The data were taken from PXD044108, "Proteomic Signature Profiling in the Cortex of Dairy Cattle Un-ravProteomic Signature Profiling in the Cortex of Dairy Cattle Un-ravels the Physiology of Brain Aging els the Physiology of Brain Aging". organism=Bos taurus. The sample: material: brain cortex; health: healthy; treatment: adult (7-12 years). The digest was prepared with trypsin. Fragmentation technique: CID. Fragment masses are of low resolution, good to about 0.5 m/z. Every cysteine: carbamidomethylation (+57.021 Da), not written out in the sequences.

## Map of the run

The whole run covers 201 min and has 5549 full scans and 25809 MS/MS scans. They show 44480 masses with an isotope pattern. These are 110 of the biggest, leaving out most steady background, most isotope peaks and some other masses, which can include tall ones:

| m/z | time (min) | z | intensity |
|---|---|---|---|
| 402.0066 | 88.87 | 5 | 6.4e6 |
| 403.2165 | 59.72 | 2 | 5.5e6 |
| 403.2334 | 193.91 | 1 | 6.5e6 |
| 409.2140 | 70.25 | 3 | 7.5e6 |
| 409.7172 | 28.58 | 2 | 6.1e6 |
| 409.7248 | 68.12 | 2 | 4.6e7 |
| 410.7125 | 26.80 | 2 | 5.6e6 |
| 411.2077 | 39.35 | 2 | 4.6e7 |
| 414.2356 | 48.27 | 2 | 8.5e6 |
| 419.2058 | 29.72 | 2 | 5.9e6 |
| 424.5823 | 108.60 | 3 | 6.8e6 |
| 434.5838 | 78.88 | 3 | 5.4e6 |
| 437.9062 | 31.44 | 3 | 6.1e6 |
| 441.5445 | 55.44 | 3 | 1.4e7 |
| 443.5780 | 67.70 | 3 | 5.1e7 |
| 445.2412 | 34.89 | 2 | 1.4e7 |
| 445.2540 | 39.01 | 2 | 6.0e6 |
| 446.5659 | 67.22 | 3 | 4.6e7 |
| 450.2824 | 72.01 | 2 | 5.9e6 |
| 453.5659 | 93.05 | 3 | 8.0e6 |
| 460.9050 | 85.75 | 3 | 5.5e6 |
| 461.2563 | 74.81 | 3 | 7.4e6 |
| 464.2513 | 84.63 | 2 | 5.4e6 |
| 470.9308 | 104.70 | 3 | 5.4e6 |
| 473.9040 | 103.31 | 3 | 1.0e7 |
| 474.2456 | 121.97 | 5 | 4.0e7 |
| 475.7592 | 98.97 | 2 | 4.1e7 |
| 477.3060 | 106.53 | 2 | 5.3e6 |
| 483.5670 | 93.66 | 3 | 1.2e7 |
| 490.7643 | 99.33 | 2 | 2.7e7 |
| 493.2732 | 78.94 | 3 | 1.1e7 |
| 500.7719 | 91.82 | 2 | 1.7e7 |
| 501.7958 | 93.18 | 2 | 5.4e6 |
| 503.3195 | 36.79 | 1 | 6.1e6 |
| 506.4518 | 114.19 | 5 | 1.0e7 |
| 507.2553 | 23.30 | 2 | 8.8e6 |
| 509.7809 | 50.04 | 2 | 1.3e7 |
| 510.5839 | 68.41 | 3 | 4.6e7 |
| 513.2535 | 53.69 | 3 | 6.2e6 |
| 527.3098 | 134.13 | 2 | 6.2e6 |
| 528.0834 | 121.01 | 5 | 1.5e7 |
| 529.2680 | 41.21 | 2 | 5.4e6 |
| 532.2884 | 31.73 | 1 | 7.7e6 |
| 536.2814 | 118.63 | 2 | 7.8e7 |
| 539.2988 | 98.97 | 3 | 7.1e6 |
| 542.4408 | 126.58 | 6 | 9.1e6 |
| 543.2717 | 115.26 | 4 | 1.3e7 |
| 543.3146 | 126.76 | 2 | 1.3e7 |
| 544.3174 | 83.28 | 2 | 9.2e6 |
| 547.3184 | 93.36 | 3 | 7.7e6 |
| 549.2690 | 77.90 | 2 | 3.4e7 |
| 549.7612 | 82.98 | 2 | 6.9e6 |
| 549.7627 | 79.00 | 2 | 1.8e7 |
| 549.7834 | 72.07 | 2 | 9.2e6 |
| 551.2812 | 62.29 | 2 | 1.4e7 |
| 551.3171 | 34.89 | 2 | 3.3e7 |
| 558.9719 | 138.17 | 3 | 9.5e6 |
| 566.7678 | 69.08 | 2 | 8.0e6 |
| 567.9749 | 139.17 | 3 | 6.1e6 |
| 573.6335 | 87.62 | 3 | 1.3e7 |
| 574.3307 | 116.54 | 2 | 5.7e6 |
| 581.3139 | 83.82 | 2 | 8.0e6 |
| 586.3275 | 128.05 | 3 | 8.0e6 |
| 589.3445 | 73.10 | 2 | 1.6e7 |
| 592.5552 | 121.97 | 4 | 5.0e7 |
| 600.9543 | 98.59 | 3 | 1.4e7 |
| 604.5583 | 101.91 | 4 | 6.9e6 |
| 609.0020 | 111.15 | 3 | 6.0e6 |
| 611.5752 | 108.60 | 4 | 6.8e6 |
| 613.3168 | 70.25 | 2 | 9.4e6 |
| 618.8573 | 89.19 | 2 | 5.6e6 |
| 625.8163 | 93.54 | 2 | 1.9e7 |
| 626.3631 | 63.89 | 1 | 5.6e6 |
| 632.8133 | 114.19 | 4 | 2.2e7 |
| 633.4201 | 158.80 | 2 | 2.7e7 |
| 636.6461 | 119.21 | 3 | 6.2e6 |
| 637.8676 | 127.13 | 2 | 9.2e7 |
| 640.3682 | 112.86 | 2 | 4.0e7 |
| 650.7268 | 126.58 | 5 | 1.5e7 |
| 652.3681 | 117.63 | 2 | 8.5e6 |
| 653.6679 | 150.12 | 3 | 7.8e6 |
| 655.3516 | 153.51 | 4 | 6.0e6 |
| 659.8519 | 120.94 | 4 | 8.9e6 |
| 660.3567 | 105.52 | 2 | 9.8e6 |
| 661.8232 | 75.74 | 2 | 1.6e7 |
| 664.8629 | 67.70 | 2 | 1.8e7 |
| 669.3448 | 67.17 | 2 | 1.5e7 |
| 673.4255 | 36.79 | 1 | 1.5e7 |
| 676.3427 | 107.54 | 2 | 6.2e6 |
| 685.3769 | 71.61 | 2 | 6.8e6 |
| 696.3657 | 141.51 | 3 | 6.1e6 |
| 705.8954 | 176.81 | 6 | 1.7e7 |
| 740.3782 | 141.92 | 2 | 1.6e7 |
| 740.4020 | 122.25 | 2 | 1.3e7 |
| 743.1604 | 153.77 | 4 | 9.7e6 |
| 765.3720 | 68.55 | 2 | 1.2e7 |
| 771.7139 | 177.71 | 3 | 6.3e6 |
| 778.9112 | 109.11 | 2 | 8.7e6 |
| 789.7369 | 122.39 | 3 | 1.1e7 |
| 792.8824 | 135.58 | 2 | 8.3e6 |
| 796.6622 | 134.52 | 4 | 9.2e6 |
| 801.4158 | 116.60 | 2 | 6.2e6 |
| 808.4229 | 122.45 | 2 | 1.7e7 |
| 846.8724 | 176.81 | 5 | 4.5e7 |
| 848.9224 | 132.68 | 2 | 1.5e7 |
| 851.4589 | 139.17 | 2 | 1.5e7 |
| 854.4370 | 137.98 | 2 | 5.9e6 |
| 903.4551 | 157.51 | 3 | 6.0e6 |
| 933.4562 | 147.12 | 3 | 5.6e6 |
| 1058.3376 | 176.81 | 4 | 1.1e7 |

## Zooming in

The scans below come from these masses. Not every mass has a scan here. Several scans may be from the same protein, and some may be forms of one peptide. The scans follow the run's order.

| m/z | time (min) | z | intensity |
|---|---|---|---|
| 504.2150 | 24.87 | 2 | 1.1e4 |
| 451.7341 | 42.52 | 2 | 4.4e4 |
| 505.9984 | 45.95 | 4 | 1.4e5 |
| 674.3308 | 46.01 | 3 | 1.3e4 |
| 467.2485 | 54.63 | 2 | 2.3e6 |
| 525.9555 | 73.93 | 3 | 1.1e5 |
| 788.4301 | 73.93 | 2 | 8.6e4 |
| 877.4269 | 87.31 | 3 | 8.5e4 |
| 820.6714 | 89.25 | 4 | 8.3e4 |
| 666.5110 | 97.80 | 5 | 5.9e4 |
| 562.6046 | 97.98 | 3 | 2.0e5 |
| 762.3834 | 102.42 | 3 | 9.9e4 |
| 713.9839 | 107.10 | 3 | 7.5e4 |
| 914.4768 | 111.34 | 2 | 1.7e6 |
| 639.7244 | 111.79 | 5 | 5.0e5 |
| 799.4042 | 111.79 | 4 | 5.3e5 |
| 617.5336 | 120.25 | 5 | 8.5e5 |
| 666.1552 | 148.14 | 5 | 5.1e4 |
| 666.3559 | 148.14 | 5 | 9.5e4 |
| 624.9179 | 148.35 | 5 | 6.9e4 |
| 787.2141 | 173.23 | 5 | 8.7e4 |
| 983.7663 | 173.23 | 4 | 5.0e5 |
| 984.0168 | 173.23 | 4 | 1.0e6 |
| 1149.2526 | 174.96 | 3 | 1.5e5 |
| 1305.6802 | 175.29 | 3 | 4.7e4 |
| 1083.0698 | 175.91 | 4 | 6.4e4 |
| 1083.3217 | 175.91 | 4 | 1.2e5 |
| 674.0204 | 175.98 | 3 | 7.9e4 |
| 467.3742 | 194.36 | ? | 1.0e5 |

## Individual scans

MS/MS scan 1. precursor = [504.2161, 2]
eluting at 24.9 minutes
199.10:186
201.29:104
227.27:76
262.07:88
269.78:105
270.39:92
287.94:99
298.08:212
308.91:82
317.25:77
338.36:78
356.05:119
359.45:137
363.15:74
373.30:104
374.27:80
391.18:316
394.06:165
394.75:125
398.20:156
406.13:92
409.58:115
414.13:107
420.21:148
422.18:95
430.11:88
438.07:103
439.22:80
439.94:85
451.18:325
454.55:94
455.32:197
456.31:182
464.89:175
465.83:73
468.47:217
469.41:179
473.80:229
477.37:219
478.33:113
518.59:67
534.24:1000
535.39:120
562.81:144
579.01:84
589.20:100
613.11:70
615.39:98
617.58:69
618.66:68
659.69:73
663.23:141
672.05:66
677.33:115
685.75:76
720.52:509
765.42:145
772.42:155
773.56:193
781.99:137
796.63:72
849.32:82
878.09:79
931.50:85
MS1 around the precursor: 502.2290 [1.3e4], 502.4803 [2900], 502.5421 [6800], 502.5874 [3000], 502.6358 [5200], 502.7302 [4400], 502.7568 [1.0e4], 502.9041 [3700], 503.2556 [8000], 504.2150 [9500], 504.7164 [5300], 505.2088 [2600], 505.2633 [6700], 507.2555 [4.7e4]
Best match: ASEGEGGGGMR
Certainty: 0.99
From: 55 kDa erythrocyte membrane protein (MPP1, Q17QN6)
Ion assignments: 363.15 is y3, 420.21 is y4, 477.37 is y5, 534.24 is y6, 663.23 is y7, 720.52 is y8, 849.32 is y9, 287.94 is b3, 317.25 is a4, 535.39 is y6 isotope

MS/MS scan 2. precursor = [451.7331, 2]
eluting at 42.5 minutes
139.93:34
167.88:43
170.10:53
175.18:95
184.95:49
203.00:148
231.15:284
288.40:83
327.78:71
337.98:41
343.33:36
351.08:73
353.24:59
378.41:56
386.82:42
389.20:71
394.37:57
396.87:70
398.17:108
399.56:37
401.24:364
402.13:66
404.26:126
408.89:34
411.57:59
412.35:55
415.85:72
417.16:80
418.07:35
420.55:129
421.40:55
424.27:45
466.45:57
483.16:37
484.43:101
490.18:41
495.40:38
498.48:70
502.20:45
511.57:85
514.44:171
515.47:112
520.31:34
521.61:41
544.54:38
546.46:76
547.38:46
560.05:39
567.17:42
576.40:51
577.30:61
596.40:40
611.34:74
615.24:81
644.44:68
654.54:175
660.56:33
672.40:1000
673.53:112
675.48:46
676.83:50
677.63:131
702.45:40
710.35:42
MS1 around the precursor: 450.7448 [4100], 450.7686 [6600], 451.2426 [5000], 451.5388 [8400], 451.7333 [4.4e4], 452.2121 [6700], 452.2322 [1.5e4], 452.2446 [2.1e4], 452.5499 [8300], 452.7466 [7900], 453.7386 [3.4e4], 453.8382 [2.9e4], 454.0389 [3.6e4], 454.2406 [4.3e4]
Best match: TEGTLPER
Certainty: 0.99
From: Transporter (SLC6A11, E1BPI1)
Ion assignments: 175.18 is y1, 401.24 is y3, 514.44 is y4, 615.24 is y5, 672.40 is y6, 231.15 is b2, 389.20 is b4, 502.20 is b5, 710.35 is b7-H2O, 203.00 is a2, 402.13 is y3 isotope, 673.53 is y6 isotope

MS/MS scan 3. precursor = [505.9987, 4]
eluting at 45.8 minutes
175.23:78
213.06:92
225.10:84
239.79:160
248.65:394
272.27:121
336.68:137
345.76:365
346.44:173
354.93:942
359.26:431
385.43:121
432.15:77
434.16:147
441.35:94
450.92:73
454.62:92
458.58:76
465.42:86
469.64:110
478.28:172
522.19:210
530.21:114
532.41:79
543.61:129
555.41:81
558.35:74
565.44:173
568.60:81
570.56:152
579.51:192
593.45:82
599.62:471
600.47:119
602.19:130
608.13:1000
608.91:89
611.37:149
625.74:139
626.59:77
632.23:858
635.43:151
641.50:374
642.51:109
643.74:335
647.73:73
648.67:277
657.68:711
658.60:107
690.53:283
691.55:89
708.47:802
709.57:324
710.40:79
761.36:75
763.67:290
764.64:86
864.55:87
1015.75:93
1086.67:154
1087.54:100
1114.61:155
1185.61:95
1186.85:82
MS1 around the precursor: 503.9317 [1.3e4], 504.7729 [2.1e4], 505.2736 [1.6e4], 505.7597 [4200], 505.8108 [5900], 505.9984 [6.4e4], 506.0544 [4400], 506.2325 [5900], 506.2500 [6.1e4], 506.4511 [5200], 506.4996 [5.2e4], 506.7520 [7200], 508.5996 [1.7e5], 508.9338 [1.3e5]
Best match: KAEEEREGEVGVPDHSPR
Certainty: 0.99
From: Microtubule associated protein 1A (MAP1A, A0A3Q1M9Z4)
Ion assignments: 175.23 is y1, 272.27 is y2, 359.26 is y3, 248.65 is y4++, 611.37 is y5, 708.47 is y6, 354.93 is y6++, 864.55 is y8, 522.19 is y14+++, 465.42 is b8++, 530.21 is b9++, 579.51 is b10++, 657.68 is b12++, 763.67 is b14++, 478.28 is y4-H2O, 608.13 is b11++ or y16+++, 709.57 is y6 isotope

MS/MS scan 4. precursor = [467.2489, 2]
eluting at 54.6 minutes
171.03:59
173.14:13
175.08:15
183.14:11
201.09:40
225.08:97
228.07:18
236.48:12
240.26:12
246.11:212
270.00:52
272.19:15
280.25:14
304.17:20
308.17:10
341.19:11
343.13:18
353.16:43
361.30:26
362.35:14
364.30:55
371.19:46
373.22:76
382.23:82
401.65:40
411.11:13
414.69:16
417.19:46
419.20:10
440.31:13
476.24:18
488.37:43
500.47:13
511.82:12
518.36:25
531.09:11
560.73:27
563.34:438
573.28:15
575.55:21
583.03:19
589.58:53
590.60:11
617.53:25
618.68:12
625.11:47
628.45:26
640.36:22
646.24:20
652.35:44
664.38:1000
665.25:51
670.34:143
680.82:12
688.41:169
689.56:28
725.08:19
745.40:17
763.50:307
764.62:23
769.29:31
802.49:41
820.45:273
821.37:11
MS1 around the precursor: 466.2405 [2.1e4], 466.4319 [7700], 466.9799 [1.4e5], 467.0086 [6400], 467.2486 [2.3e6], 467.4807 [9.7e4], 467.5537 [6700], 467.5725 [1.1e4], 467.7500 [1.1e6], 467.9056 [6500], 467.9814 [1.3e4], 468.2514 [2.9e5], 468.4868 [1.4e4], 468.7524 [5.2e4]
Best match: LGVTSDDVK
Certainty: 0.99
From: Malate dehydrogenase, cytoplasmic (MDH1, Q3T145)
Ion assignments: 246.11 is y2, 361.30 is y3, 563.34 is y5, 664.38 is y6, 763.50 is y7, 382.23 is y7++, 820.45 is y8, 171.03 is b2, 371.19 is b4, 688.41 is b7, 646.24 is y6-H2O, 802.49 is y8-H2O, 353.16 is b4-H2O, 670.34 is b7-H2O, 769.29 is b8-H2O, 665.25 is y6 isotope, 689.56 is b7 isotope, 764.62 is y7 isotope, 821.37 is y8 isotope

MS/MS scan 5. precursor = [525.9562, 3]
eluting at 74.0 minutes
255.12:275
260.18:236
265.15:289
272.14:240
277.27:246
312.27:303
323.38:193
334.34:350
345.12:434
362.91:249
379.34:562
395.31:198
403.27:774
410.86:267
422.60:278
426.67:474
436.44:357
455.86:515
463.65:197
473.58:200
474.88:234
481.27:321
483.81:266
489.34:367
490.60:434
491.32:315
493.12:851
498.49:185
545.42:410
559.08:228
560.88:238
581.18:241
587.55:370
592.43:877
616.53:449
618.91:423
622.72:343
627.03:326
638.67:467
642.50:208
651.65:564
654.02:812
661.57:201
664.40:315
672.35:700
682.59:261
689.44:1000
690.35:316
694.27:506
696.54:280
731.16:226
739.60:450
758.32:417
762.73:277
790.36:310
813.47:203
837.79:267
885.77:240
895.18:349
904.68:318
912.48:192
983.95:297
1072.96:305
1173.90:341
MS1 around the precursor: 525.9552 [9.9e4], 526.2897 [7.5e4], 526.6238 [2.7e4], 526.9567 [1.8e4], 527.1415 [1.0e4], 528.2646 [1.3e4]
Best match: VVAPPQPEAAAAAAGQK
Certainty: 0.90
From: Brain enriched myelin associated protein 1 (BCAS1, A0A3Q1LQB6)
Ion assignments: 403.27 is y4, 545.42 is y6, 616.53 is y7, 758.32 is y9, 493.12 is y11++, 654.02 is y14++, 592.43 is b6, 587.55 is b13++, 651.65 is b15++, 483.81 is y11-H2O++, 642.50 is b15-H2O++, 689.44 is b7 or y15++

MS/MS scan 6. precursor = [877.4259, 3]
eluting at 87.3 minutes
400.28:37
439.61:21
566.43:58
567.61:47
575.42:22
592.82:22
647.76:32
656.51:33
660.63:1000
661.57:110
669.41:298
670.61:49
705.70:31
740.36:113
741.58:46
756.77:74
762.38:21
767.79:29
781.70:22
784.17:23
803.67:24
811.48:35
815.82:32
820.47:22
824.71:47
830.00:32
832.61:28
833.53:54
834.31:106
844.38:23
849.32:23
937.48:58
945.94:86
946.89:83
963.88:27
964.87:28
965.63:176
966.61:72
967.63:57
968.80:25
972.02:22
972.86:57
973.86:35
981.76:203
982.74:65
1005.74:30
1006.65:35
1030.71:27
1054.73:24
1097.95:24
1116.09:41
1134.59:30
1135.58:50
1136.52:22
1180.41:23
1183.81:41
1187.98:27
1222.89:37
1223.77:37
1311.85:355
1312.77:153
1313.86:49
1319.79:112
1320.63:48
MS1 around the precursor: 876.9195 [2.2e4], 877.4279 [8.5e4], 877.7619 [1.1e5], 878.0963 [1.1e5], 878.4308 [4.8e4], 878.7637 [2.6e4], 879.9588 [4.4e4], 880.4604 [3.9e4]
Best match: SPRPDTLLSSEQPPCPGAAPGDQPR
Certainty: 0.99
From: Microtubule associated protein 1A (MAP1A, A0A3Q1M9Z4)
Ion assignments: 400.28 is y3, 669.41 is y6, 740.36 is y7, 811.48 is y8, 965.63 is y10, 1319.79 is y13, 660.63 is y13++, 832.61 is y16++, 1223.77 is y23++, 1054.73 is b10, 1183.81 is b11, 1311.85 is b12, 656.51 is b12++, 833.53 is b15++, 945.94 is b18++, 981.76 is b19++, 1116.09 is b22++, 1180.41 is b23++, 966.61 is y10 isotope, 1312.77 is b12 isotope, 1320.63 is y13 isotope

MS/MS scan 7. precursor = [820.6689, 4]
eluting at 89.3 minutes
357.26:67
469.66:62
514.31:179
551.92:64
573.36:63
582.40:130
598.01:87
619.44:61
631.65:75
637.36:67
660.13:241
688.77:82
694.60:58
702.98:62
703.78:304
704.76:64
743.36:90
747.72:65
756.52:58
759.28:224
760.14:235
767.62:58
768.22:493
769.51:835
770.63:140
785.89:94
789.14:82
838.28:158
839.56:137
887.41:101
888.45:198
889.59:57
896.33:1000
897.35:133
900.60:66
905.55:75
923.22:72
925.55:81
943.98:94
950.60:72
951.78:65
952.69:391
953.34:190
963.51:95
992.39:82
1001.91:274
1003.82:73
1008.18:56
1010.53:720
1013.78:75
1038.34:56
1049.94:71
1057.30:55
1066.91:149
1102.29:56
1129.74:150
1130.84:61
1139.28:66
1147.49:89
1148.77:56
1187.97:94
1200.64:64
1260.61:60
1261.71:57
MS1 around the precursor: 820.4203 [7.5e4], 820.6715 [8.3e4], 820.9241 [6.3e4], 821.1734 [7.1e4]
Best match: KIYQNIQDGSLDLNAAESGVQ(deam)HKPSAPQGGR
Certainty: 0.95
From: Ras-related protein Rab-14 (RAB14, Q3ZBG1)
Ion assignments: 514.31 is y5, 769.51 is y8, 582.40 is y11++, 703.78 is y14++, 768.22 is y15++, 839.56 is y17++, 896.33 is y18++, 598.01 is y18+++, 952.69 is y19++, 1010.53 is y20++, 1066.91 is y21++, 1139.28 is y23++, 888.45 is b7, 1147.49 is b10, 688.77 is b12++, 887.41 is y18-H2O++, 943.98 is y19-H2O++, 743.36 is b6-NH3, 770.63 is y8 isotope, 889.59 is b7 isotope

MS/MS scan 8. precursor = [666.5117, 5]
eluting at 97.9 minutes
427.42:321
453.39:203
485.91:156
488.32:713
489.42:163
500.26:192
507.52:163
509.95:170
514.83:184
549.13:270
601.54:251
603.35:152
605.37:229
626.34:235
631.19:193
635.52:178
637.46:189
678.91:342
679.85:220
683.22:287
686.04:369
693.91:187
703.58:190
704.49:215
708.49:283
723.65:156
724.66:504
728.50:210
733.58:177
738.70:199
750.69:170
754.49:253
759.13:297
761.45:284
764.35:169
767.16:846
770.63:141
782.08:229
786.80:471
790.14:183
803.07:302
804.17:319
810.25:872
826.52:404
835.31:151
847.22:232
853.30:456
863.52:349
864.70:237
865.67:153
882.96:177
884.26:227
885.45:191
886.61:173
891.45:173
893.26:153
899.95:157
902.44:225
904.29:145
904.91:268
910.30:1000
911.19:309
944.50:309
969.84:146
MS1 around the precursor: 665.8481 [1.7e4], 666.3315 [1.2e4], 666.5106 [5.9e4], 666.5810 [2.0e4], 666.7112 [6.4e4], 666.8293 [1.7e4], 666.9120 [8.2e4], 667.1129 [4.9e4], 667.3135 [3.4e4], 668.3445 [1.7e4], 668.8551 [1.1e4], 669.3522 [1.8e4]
Best match: APESDTGDEEQDQERDAVFLKDN(deam)HLAIER
Certainty: 0.90
From: Erythrocyte membrane protein band 4.1 like 1 (EPB41L1, A0A3Q1MGI4)
Ion assignments: 488.32 is y4, 601.54 is y5, 738.70 is y6, 427.42 is y7++, 678.91 is y11++, 686.04 is y17+++, 500.26 is b5, 902.44 is b9, 910.30 is y23+++ or b24+++, 489.42 is y4 isotope

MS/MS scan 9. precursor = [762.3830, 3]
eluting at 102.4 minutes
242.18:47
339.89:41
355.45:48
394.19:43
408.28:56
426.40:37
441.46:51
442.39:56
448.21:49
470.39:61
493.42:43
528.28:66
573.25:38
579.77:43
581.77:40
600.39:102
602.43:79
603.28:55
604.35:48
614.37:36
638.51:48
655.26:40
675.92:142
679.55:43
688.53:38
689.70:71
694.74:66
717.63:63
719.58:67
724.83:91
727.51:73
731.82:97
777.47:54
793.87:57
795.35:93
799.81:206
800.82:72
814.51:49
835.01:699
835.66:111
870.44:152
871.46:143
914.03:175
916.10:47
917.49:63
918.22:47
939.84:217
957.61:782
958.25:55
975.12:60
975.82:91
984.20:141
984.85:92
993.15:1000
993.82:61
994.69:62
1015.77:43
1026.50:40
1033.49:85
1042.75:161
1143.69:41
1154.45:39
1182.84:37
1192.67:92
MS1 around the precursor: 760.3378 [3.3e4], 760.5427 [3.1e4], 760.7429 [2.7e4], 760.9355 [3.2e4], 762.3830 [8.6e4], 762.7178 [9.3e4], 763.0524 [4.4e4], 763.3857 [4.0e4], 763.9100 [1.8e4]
Best match: SNVASSAACSSASSLGLGLAYRR
Certainty: 0.99
From: Alpha-internexin (INA, Q08DH7)
Ion assignments: 1192.67 is y11, 675.92 is y13++, 799.81 is y15++, 835.01 is y16++, 870.44 is y17++, 914.03 is y18++, 957.61 is y19++, 993.15 is y20++, 1042.75 is y21++, 984.20 is y20-H2O++, 1033.49 is y21-H2O++, 528.28 is b6-H2O, 600.39 is b7-NH3, 795.35 is b18-H2O++

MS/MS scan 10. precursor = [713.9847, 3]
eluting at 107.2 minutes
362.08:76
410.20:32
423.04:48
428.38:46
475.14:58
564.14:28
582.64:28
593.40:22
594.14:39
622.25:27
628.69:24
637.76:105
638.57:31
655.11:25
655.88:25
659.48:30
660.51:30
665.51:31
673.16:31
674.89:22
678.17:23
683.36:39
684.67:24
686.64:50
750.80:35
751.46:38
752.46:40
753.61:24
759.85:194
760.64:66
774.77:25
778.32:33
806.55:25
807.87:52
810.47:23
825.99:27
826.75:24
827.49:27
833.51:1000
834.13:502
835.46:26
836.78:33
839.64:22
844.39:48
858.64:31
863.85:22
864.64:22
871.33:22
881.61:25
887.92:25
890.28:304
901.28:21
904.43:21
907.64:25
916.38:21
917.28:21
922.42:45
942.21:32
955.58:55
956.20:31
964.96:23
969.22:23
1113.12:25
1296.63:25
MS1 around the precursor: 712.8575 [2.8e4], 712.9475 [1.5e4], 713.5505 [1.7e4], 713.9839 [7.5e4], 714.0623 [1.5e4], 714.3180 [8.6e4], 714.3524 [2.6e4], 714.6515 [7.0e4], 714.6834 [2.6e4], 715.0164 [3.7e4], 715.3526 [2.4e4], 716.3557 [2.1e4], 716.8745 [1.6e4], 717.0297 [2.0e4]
Best match: DDMIFEDCGNVPSELKDR
Certainty: 0.90
From: Sodium/potassium-transporting ATPase subunit beta (ATP1B1, G3MWR4)
Ion assignments: 844.39 is y7, 637.76 is y11++, 759.85 is y13++, 833.51 is y14++, 890.28 is y15++, 955.58 is y16++, 362.08 is b3, 475.14 is b4, 622.25 is b5

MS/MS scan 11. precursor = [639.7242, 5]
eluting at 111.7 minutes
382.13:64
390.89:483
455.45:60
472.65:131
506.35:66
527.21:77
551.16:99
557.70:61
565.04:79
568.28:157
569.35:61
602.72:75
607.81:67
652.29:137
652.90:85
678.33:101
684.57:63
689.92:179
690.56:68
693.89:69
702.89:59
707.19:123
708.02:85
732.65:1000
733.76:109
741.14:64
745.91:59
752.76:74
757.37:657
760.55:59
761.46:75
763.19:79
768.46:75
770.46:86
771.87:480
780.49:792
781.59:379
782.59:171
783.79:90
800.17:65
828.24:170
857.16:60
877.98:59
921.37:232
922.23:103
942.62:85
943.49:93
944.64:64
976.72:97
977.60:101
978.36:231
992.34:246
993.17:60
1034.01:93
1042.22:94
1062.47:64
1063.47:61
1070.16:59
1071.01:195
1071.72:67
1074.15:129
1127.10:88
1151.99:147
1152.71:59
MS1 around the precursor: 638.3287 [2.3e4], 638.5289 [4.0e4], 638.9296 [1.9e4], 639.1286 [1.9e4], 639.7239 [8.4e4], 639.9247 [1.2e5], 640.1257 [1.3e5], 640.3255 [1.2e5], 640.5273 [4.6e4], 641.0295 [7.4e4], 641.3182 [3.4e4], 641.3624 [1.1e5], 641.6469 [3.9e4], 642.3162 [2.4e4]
Best match: LGVTSDDVKNVIIWGNHSSTQYPDVNHAK
Certainty: 0.90
From: Malate dehydrogenase, cytoplasmic (MDH1, Q3T145)
Ion assignments: 568.28 is y5, 780.49 is y7, 390.89 is y7++, 943.49 is y8, 828.24 is y15++, 921.37 is y16++, 977.60 is y17++, 652.29 is y17+++, 1034.01 is y18++, 689.92 is y18+++, 565.04 is b11++, 1062.47 is b20++, 569.35 is y5 isotope, 781.59 is y7 isotope, 944.64 is y8 isotope

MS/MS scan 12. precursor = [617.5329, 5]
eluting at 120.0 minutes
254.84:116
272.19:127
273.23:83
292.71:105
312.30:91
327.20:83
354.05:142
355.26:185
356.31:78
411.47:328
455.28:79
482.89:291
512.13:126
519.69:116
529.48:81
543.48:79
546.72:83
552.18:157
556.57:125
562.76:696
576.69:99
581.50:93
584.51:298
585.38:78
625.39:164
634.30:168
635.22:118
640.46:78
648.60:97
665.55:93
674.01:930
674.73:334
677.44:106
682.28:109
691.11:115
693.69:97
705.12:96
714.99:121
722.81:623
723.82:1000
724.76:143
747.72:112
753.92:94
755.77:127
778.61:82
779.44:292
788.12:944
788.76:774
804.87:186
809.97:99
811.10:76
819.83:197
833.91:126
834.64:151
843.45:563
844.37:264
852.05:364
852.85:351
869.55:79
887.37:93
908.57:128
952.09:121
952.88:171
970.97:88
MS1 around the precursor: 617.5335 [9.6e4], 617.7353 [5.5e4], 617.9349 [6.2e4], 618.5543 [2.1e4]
Best match: PVDLSKWSGPLSLQEVDERPQHPLQVK via the M+1 peak
Certainty: 0.85
From: Phosphatidylethanolamine-binding protein 1 (PEBP1, P13696)
Ion assignments: 584.51 is y5, 674.01 is y11++, 788.12 is y13++, 852.05 is y14++, 908.57 is y15++, 952.09 is y16++, 312.30 is b3, 512.13 is b5, 640.46 is b6, 634.30 is b12++, 691.11 is b13++, 585.38 is y5 isotope

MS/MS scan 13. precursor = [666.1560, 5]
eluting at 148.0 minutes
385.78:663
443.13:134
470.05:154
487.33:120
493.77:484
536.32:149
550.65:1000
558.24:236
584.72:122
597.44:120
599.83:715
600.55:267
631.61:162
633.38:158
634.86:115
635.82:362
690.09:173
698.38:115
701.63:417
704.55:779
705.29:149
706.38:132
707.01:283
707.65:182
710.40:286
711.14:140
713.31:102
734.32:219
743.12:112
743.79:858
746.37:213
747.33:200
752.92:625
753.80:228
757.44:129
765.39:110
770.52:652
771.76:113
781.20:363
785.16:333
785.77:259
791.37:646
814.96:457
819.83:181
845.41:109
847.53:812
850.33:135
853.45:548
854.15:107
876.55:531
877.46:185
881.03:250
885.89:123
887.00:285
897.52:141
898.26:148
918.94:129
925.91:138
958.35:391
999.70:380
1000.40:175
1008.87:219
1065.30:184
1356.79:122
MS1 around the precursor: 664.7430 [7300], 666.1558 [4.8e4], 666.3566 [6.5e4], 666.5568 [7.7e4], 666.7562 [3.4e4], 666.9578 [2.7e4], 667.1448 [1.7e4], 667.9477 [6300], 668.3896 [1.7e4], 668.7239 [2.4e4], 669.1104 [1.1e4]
Best match: NRPTSITWDGLDPGKLYTLVLTDPDAPSRK
Certainty: 0.99
From: Phosphatidylethanolamine-binding protein 1 (PEBP1, P13696)
Ion assignments: 487.33 is y4, 558.24 is y5, 493.77 is y9++, 599.83 is y11++, 707.01 is y13++, 845.41 is y15++, 752.92 is y21+++, 791.37 is y22+++, 887.00 is y24+++, 536.32 is b9++, 1356.79 is b12, 819.83 is b15++, 876.55 is b16++, 958.35 is b17++, 1065.30 is b19++, 743.79 is b20+++, 781.20 is b21+++, 814.96 is b22+++, 999.70 is b18-H2O++, 385.78 is b7++ or y7++, 770.52 is y7 or b7, 853.45 is y23+++ or b23+++, 1008.87 is b18++ or b28+++

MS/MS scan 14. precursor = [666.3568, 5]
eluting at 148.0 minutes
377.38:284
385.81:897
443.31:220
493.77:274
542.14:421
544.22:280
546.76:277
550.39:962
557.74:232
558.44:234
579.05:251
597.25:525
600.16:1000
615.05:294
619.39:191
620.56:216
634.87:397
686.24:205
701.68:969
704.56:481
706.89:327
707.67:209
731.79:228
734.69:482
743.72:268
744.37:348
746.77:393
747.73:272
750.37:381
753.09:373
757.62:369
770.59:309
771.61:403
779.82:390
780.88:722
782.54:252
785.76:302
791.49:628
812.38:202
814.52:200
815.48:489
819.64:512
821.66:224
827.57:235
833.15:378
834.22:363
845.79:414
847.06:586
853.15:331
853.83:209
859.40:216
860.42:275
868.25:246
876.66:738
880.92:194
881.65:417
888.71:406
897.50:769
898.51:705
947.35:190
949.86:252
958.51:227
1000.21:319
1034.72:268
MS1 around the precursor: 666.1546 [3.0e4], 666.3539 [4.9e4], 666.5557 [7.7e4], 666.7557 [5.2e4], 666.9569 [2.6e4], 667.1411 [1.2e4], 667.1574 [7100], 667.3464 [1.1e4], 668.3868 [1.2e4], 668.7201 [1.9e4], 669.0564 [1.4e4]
Best match: no peptide assigned

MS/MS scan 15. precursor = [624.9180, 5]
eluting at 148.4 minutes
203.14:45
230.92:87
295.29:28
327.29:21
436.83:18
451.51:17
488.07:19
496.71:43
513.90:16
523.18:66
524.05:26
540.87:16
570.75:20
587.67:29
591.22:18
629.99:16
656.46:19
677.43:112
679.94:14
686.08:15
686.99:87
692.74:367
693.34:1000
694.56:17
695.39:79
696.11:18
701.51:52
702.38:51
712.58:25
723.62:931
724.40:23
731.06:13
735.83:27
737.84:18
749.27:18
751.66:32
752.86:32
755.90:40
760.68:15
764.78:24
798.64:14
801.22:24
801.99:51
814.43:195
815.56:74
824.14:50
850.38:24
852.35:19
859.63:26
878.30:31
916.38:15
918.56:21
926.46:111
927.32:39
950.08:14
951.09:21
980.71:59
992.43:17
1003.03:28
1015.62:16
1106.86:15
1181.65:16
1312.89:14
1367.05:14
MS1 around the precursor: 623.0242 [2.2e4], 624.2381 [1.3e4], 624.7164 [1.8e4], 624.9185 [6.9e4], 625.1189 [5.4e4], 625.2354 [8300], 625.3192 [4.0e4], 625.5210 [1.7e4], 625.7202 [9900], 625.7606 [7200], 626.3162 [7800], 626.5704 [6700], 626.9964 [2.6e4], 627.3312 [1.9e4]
Best match: TEIAFRPNDPKSYMTYVDN(deam)IDNFLKK
Certainty: 0.20
Lower-ranked matches: TEIAFRPNDPKSYMTYVDNIDN(deam)FLKK (0.20)
From: Sodium/potassium-transporting ATPase subunit beta (ATP1B1, G3MWR4), if the peptide is right
Ion assignments, taking the likeliest candidate: 496.71 is y8++, 735.83 is y12++, 926.46 is y15++, 693.34 is y17+++, 230.92 is b2, 859.63 is y7-H2O, 686.99 is y17-H2O+++, 701.51 is b6-NH3, 203.14 is a2

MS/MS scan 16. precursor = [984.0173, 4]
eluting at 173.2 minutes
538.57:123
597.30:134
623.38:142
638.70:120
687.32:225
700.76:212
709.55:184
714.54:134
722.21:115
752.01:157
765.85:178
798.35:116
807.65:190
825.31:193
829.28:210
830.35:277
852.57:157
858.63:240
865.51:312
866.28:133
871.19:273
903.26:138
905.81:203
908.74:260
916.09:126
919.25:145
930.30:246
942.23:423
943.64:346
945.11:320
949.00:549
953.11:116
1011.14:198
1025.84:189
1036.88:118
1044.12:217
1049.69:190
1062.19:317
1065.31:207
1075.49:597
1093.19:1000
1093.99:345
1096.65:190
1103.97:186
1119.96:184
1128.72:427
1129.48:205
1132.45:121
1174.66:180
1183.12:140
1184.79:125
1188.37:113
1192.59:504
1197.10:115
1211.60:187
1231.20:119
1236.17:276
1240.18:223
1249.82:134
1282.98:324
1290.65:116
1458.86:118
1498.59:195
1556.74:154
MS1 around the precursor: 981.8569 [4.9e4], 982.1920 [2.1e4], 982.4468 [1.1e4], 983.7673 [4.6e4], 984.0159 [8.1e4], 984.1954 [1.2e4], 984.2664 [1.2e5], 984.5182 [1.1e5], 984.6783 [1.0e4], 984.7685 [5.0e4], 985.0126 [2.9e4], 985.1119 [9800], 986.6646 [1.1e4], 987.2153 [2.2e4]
Best match: unidentified

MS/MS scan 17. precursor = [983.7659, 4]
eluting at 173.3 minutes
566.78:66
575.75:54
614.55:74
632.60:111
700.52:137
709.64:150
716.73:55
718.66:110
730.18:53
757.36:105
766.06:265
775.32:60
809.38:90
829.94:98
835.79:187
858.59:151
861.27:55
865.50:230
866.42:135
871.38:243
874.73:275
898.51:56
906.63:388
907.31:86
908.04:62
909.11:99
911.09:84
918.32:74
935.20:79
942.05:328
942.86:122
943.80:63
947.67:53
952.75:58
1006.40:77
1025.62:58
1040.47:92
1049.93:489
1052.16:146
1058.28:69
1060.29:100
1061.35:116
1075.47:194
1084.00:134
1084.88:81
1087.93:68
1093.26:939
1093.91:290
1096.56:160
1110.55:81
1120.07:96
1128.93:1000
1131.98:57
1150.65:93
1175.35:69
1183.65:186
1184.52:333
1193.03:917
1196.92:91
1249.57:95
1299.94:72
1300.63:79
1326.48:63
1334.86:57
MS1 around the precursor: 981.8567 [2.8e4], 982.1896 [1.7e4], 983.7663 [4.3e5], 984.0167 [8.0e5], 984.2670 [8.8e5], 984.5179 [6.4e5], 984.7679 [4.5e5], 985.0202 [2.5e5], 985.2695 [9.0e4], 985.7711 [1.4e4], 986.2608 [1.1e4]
Best match: QVHDEEVAELLATLQASSQAAAEVDVAVAKPDLSSALR
Certainty: 0.98
From: Alpha-internexin (INA, Q08DH7)
Ion assignments: 858.59 is y8, 614.55 is y12++, 906.63 is y18++, 942.05 is y19++, 1049.93 is y21++, 1093.26 is y22++, 1128.93 is y23++, 1193.03 is y24++, 1249.57 is y25++, 1299.94 is y26++, 1150.65 is b10, 575.75 is b10++, 632.60 is b11++, 718.66 is b13++, 874.73 is b16++, 1061.35 is b20++, 1131.98 is b22++, 1196.92 is b23++, 809.38 is a7, 1096.56 is b21++ or b32+++

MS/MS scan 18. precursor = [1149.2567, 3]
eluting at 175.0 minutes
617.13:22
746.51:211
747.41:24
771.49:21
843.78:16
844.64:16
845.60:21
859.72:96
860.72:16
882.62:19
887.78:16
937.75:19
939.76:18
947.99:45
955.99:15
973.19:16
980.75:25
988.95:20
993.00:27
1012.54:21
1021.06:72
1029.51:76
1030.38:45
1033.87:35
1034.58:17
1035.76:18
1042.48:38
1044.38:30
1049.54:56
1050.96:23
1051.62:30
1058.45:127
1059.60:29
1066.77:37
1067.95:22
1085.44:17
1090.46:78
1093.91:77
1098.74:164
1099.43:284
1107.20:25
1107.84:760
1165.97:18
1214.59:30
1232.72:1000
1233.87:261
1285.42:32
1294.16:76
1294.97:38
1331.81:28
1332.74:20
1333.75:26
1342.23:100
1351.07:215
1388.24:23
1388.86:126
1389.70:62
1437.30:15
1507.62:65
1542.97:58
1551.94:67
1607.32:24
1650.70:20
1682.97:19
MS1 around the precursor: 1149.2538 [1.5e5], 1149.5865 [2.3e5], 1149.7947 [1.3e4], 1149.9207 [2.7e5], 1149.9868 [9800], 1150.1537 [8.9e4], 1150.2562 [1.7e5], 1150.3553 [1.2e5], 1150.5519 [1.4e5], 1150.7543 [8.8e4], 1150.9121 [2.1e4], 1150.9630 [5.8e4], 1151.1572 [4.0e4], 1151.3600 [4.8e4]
Best match: SAIRDNNPVVVLENELMYGVPFELPSEAQSK
Certainty: 0.90
From: Pyruvate dehydrogenase E1 component subunit beta, mitochondrial (PDHB, P11966)
Ion assignments: 746.51 is y7, 859.72 is y8, 1232.72 is y11, 617.13 is y11++, 1331.81 is y12, 1388.86 is y13, 1551.94 is y14, 1682.97 is y15, 771.49 is b7, 1066.77 is b10, 1058.45 is b19++, 1107.84 is b20++, 1351.07 is b24++, 1507.62 is b27++, 1542.97 is b28++, 1098.74 is b20-H2O++, 747.41 is y7 isotope, 860.72 is y8 isotope, 1067.95 is b10 isotope, 1233.87 is y11 isotope, 1332.74 is y12 isotope, 1389.70 is y13 isotope

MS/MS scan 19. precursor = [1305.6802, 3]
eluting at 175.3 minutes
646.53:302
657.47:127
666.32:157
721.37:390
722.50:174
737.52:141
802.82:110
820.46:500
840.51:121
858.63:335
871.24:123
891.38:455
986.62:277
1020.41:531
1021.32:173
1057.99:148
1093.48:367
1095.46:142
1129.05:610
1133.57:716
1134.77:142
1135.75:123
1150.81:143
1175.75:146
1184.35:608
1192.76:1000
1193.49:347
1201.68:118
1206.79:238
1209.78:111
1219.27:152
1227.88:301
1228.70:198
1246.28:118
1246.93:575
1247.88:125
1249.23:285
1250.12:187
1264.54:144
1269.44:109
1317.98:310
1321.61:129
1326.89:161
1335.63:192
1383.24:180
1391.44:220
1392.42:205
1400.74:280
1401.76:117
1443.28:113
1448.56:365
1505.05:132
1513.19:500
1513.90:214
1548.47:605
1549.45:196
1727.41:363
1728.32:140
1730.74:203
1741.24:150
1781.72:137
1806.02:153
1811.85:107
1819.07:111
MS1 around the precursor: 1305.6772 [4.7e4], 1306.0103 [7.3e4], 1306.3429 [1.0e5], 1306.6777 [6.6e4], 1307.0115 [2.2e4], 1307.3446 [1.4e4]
Relative to scan 17, this peptide measures about 17.02 Da lighter. The peaks in common include that scan's y8, y22++, y23++, y24++ and y25++. Shifted by that mass: scan 17's b10 to 1133.57.
Best match: (pyro)-QVHDEEVAELLATLQASSQAAAEVDVAVAKPDLSSALR
Certainty: 0.99
From: Alpha-internexin (INA, Q08DH7)
Ion assignments: 646.53 is y6, 858.63 is y8, 986.62 is y9, 1227.88 is y12, 1326.89 is y13, 1741.24 is y17, 871.24 is y17++, 1811.85 is y18, 1093.48 is y22++, 1129.05 is y23++, 1192.76 is y24++, 1249.23 is y25++, 1448.56 is y29++, 1513.19 is y30++, 1548.47 is y31++, 1727.41 is y34++, 721.37 is b6, 820.46 is b7, 891.38 is b8, 1020.41 is b9, 1133.57 is b10, 1246.93 is b11, 840.51 is y8-H2O, 1209.78 is y12-H2O, 1400.74 is b13-H2O, 1513.90 is b14-H2O, 1335.63 is y27++ or b26-H2O++, 722.50 is b6 isotope, 1021.32 is b9 isotope, 1228.70 is y12 isotope, 1247.88 is b11 isotope

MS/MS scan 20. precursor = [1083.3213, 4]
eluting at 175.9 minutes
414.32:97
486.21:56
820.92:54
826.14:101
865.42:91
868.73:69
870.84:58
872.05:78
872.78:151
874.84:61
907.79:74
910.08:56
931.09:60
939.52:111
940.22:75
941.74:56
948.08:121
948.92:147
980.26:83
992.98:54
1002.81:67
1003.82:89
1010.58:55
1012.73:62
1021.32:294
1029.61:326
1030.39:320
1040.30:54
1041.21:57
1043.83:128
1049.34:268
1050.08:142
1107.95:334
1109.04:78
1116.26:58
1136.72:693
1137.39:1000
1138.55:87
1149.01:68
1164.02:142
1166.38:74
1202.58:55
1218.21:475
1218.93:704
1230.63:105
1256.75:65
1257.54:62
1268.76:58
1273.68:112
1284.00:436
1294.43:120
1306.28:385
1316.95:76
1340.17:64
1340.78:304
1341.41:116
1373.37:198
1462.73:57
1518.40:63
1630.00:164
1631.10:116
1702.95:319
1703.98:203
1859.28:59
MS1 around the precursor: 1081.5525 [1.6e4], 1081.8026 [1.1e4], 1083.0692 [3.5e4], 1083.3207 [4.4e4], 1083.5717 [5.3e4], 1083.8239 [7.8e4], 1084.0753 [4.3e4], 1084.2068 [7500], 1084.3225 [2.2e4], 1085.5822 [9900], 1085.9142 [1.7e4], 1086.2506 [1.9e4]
Best match: SAIRDNNPVVVLENELMYGVPFELPSEAQSKDFLIPIGK via the M+1 peak
Certainty: 0.85
From: Pyruvate dehydrogenase E1 component subunit beta, mitochondrial (PDHB, P11966)
Ion assignments: 414.32 is y4, 1316.95 is y12, 1630.00 is y15, 872.05 is y16++, 1136.72 is y21++, 1218.21 is y22++, 1284.00 is y23++, 1340.17 is y24++, 826.14 is b15++, 948.08 is b17++, 1029.61 is b18++, 1294.43 is b23++, 1230.63 is b33+++, 1306.28 is b35+++, 1012.73 is y9-H2O, 939.52 is a9, 1107.95 is b20++ or y20++, 1631.10 is y15 isotope

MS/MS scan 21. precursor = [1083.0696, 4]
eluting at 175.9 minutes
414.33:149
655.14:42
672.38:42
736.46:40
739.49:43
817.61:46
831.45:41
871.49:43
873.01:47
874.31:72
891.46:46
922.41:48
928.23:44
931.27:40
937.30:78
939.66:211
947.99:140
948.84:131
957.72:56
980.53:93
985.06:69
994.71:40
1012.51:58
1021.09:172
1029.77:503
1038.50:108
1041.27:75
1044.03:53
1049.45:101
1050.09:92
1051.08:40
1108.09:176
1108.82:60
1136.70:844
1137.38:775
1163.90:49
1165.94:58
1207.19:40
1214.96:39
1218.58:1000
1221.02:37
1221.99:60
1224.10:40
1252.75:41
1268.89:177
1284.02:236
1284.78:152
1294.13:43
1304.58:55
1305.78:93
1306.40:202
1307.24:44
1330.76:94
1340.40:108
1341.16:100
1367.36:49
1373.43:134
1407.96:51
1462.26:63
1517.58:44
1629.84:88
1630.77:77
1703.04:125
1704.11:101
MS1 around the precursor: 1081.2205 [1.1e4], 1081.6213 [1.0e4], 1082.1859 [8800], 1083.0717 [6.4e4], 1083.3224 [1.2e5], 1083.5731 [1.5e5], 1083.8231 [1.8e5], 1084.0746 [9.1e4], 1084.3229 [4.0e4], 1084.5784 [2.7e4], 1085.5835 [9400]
Best match: SAIRDNNPVVVLENELMYGVPFELPSEAQSKDFLIPIGK
Certainty: 0.90
From: Pyruvate dehydrogenase E1 component subunit beta, mitochondrial (PDHB, P11966)
Ion assignments: 414.33 is y4, 1629.84 is y15, 1136.70 is y21++, 1218.58 is y22++, 1284.02 is y23++, 1340.40 is y24++, 1407.96 is b13, 947.99 is b17++, 1029.77 is b18++, 1294.13 is b23++, 1306.40 is b35+++, 1038.50 is a10, 1630.77 is y15 isotope

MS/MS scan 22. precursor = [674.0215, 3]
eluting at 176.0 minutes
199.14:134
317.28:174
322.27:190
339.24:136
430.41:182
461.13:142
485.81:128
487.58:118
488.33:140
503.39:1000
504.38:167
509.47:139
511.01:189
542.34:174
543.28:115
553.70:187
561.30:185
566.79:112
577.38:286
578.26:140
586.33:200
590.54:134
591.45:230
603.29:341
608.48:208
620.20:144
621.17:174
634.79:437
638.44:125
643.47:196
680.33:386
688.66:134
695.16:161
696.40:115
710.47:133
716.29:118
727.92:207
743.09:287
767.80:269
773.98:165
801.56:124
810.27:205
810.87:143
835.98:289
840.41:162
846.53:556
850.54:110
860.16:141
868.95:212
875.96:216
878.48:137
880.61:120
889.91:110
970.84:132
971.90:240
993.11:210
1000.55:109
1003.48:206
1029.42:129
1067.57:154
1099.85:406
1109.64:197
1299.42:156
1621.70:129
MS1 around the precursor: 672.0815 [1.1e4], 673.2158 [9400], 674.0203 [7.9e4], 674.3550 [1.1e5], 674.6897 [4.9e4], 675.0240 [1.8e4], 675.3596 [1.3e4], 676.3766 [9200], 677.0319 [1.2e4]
Best match: ALVFGGELAAAVAEMSGELGK
Certainty: 0.90
From: Long-chain fatty acid transport protein 1 (SLC27A1, Q3ZKN0)
Ion assignments: 317.28 is y3, 503.39 is y5, 590.54 is y6, 850.54 is y8, 511.01 is y10++, 868.95 is y18++, 488.33 is b5, 1000.55 is b11, 1099.85 is b12, 716.29 is b15++, 1003.48 is y10-NH3, 608.48 is y13-H2O++, 860.16 is y18-H2O++, 840.41 is b9-H2O, 504.38 is y5 isotope

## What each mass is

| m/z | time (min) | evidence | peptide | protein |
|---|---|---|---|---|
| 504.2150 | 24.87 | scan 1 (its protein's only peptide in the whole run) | ASEGEGGGGMR | MPP1 (rests on one peptide) |
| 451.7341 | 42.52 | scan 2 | TEGTLPER | SLC6A11 |
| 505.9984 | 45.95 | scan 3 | KAEEEREGEVGVPDHSPR | MAP1A |
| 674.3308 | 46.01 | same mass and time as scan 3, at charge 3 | KAEEEREGEVGVPDHSPR | MAP1A |
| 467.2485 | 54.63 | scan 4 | LGVTSDDVK | MDH1 |
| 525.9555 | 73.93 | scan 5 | VVAPPQPEAAAAAAGQK | BCAS1 |
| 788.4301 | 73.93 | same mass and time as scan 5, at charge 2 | VVAPPQPEAAAAAAGQK | BCAS1 |
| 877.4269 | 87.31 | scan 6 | SPRPDTLLSSEQPPCPGAAPGDQPR | MAP1A |
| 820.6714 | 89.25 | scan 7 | KIYQNIQDGSLDLNAAESGVQ(deam)HKPSAPQGGR | RAB14 |
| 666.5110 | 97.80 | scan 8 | APESDTGDEEQDQERDAVFLKDN(deam)HLAIER | EPB41L1 |
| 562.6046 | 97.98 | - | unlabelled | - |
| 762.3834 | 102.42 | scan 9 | SNVASSAACSSASSLGLGLAYRR | INA |
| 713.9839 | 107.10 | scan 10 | DDMIFEDCGNVPSELKDR | ATP1B1 |
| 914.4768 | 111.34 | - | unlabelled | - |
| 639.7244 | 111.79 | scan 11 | LGVTSDDVKNVIIWGNHSSTQYPDVNHAK | MDH1 |
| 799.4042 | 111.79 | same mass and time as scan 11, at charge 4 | LGVTSDDVKNVIIWGNHSSTQYPDVNHAK | MDH1 |
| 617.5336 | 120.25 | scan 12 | PVDLSKWSGPLSLQEVDERPQHPLQVK via the M+1 peak | PEBP1 |
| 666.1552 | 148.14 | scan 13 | NRPTSITWDGLDPGKLYTLVLTDPDAPSRK | PEBP1 |
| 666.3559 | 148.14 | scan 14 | unlabelled | - |
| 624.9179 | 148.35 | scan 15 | TEIAFRPNDPKSYMTYVDN(deam)IDNFLKK (only a guess) | ATP1B1, if the peptide is right |
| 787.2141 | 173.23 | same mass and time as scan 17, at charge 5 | QVHDEEVAELLATLQASSQAAAEVDVAVAKPDLSSALR | INA |
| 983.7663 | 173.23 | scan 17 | QVHDEEVAELLATLQASSQAAAEVDVAVAKPDLSSALR | INA |
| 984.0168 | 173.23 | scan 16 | unlabelled | - |
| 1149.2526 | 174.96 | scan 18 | SAIRDNNPVVVLENELMYGVPFELPSEAQSK | PDHB |
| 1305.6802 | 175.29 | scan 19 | (pyro)-QVHDEEVAELLATLQASSQAAAEVDVAVAKPDLSSALR | INA |
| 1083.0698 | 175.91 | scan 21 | SAIRDNNPVVVLENELMYGVPFELPSEAQSKDFLIPIGK | PDHB |
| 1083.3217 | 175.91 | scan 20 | SAIRDNNPVVVLENELMYGVPFELPSEAQSKDFLIPIGK via the M+1 peak | PDHB |
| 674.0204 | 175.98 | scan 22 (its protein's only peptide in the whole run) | ALVFGGELAAAVAEMSGELGK | SLC27A1 (rests on one peptide) |
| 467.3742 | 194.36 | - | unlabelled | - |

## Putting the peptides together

- Scans 3 and 6: 2 peptides of Microtubule associated protein 1A (MAP1A, A0A3Q1M9Z4). These scans cover residues 2234-2251 and 2719-2743 of its 3122 residues.
- Scans 4 and 11: 2 peptides of Malate dehydrogenase, cytoplasmic (MDH1, Q3T145). These scans cover residues 171-199 of its 334 residues.
- Scans 9, 17 and 19: 2 peptides of Alpha-internexin (INA, Q08DH7). These scans cover residues 46-68 and 229-266 of its 499 residues.
- Scans 12 and 13: 2 peptides of Phosphatidylethanolamine-binding protein 1 (PEBP1, P13696). These scans cover residues 2-28 and 48-77 of its 187 residues.
- Scans 18, 20 and 21: 2 peptides of Pyruvate dehydrogenase E1 component subunit beta, mitochondrial (PDHB, P11966). These scans cover residues 189-227 of its 359 residues.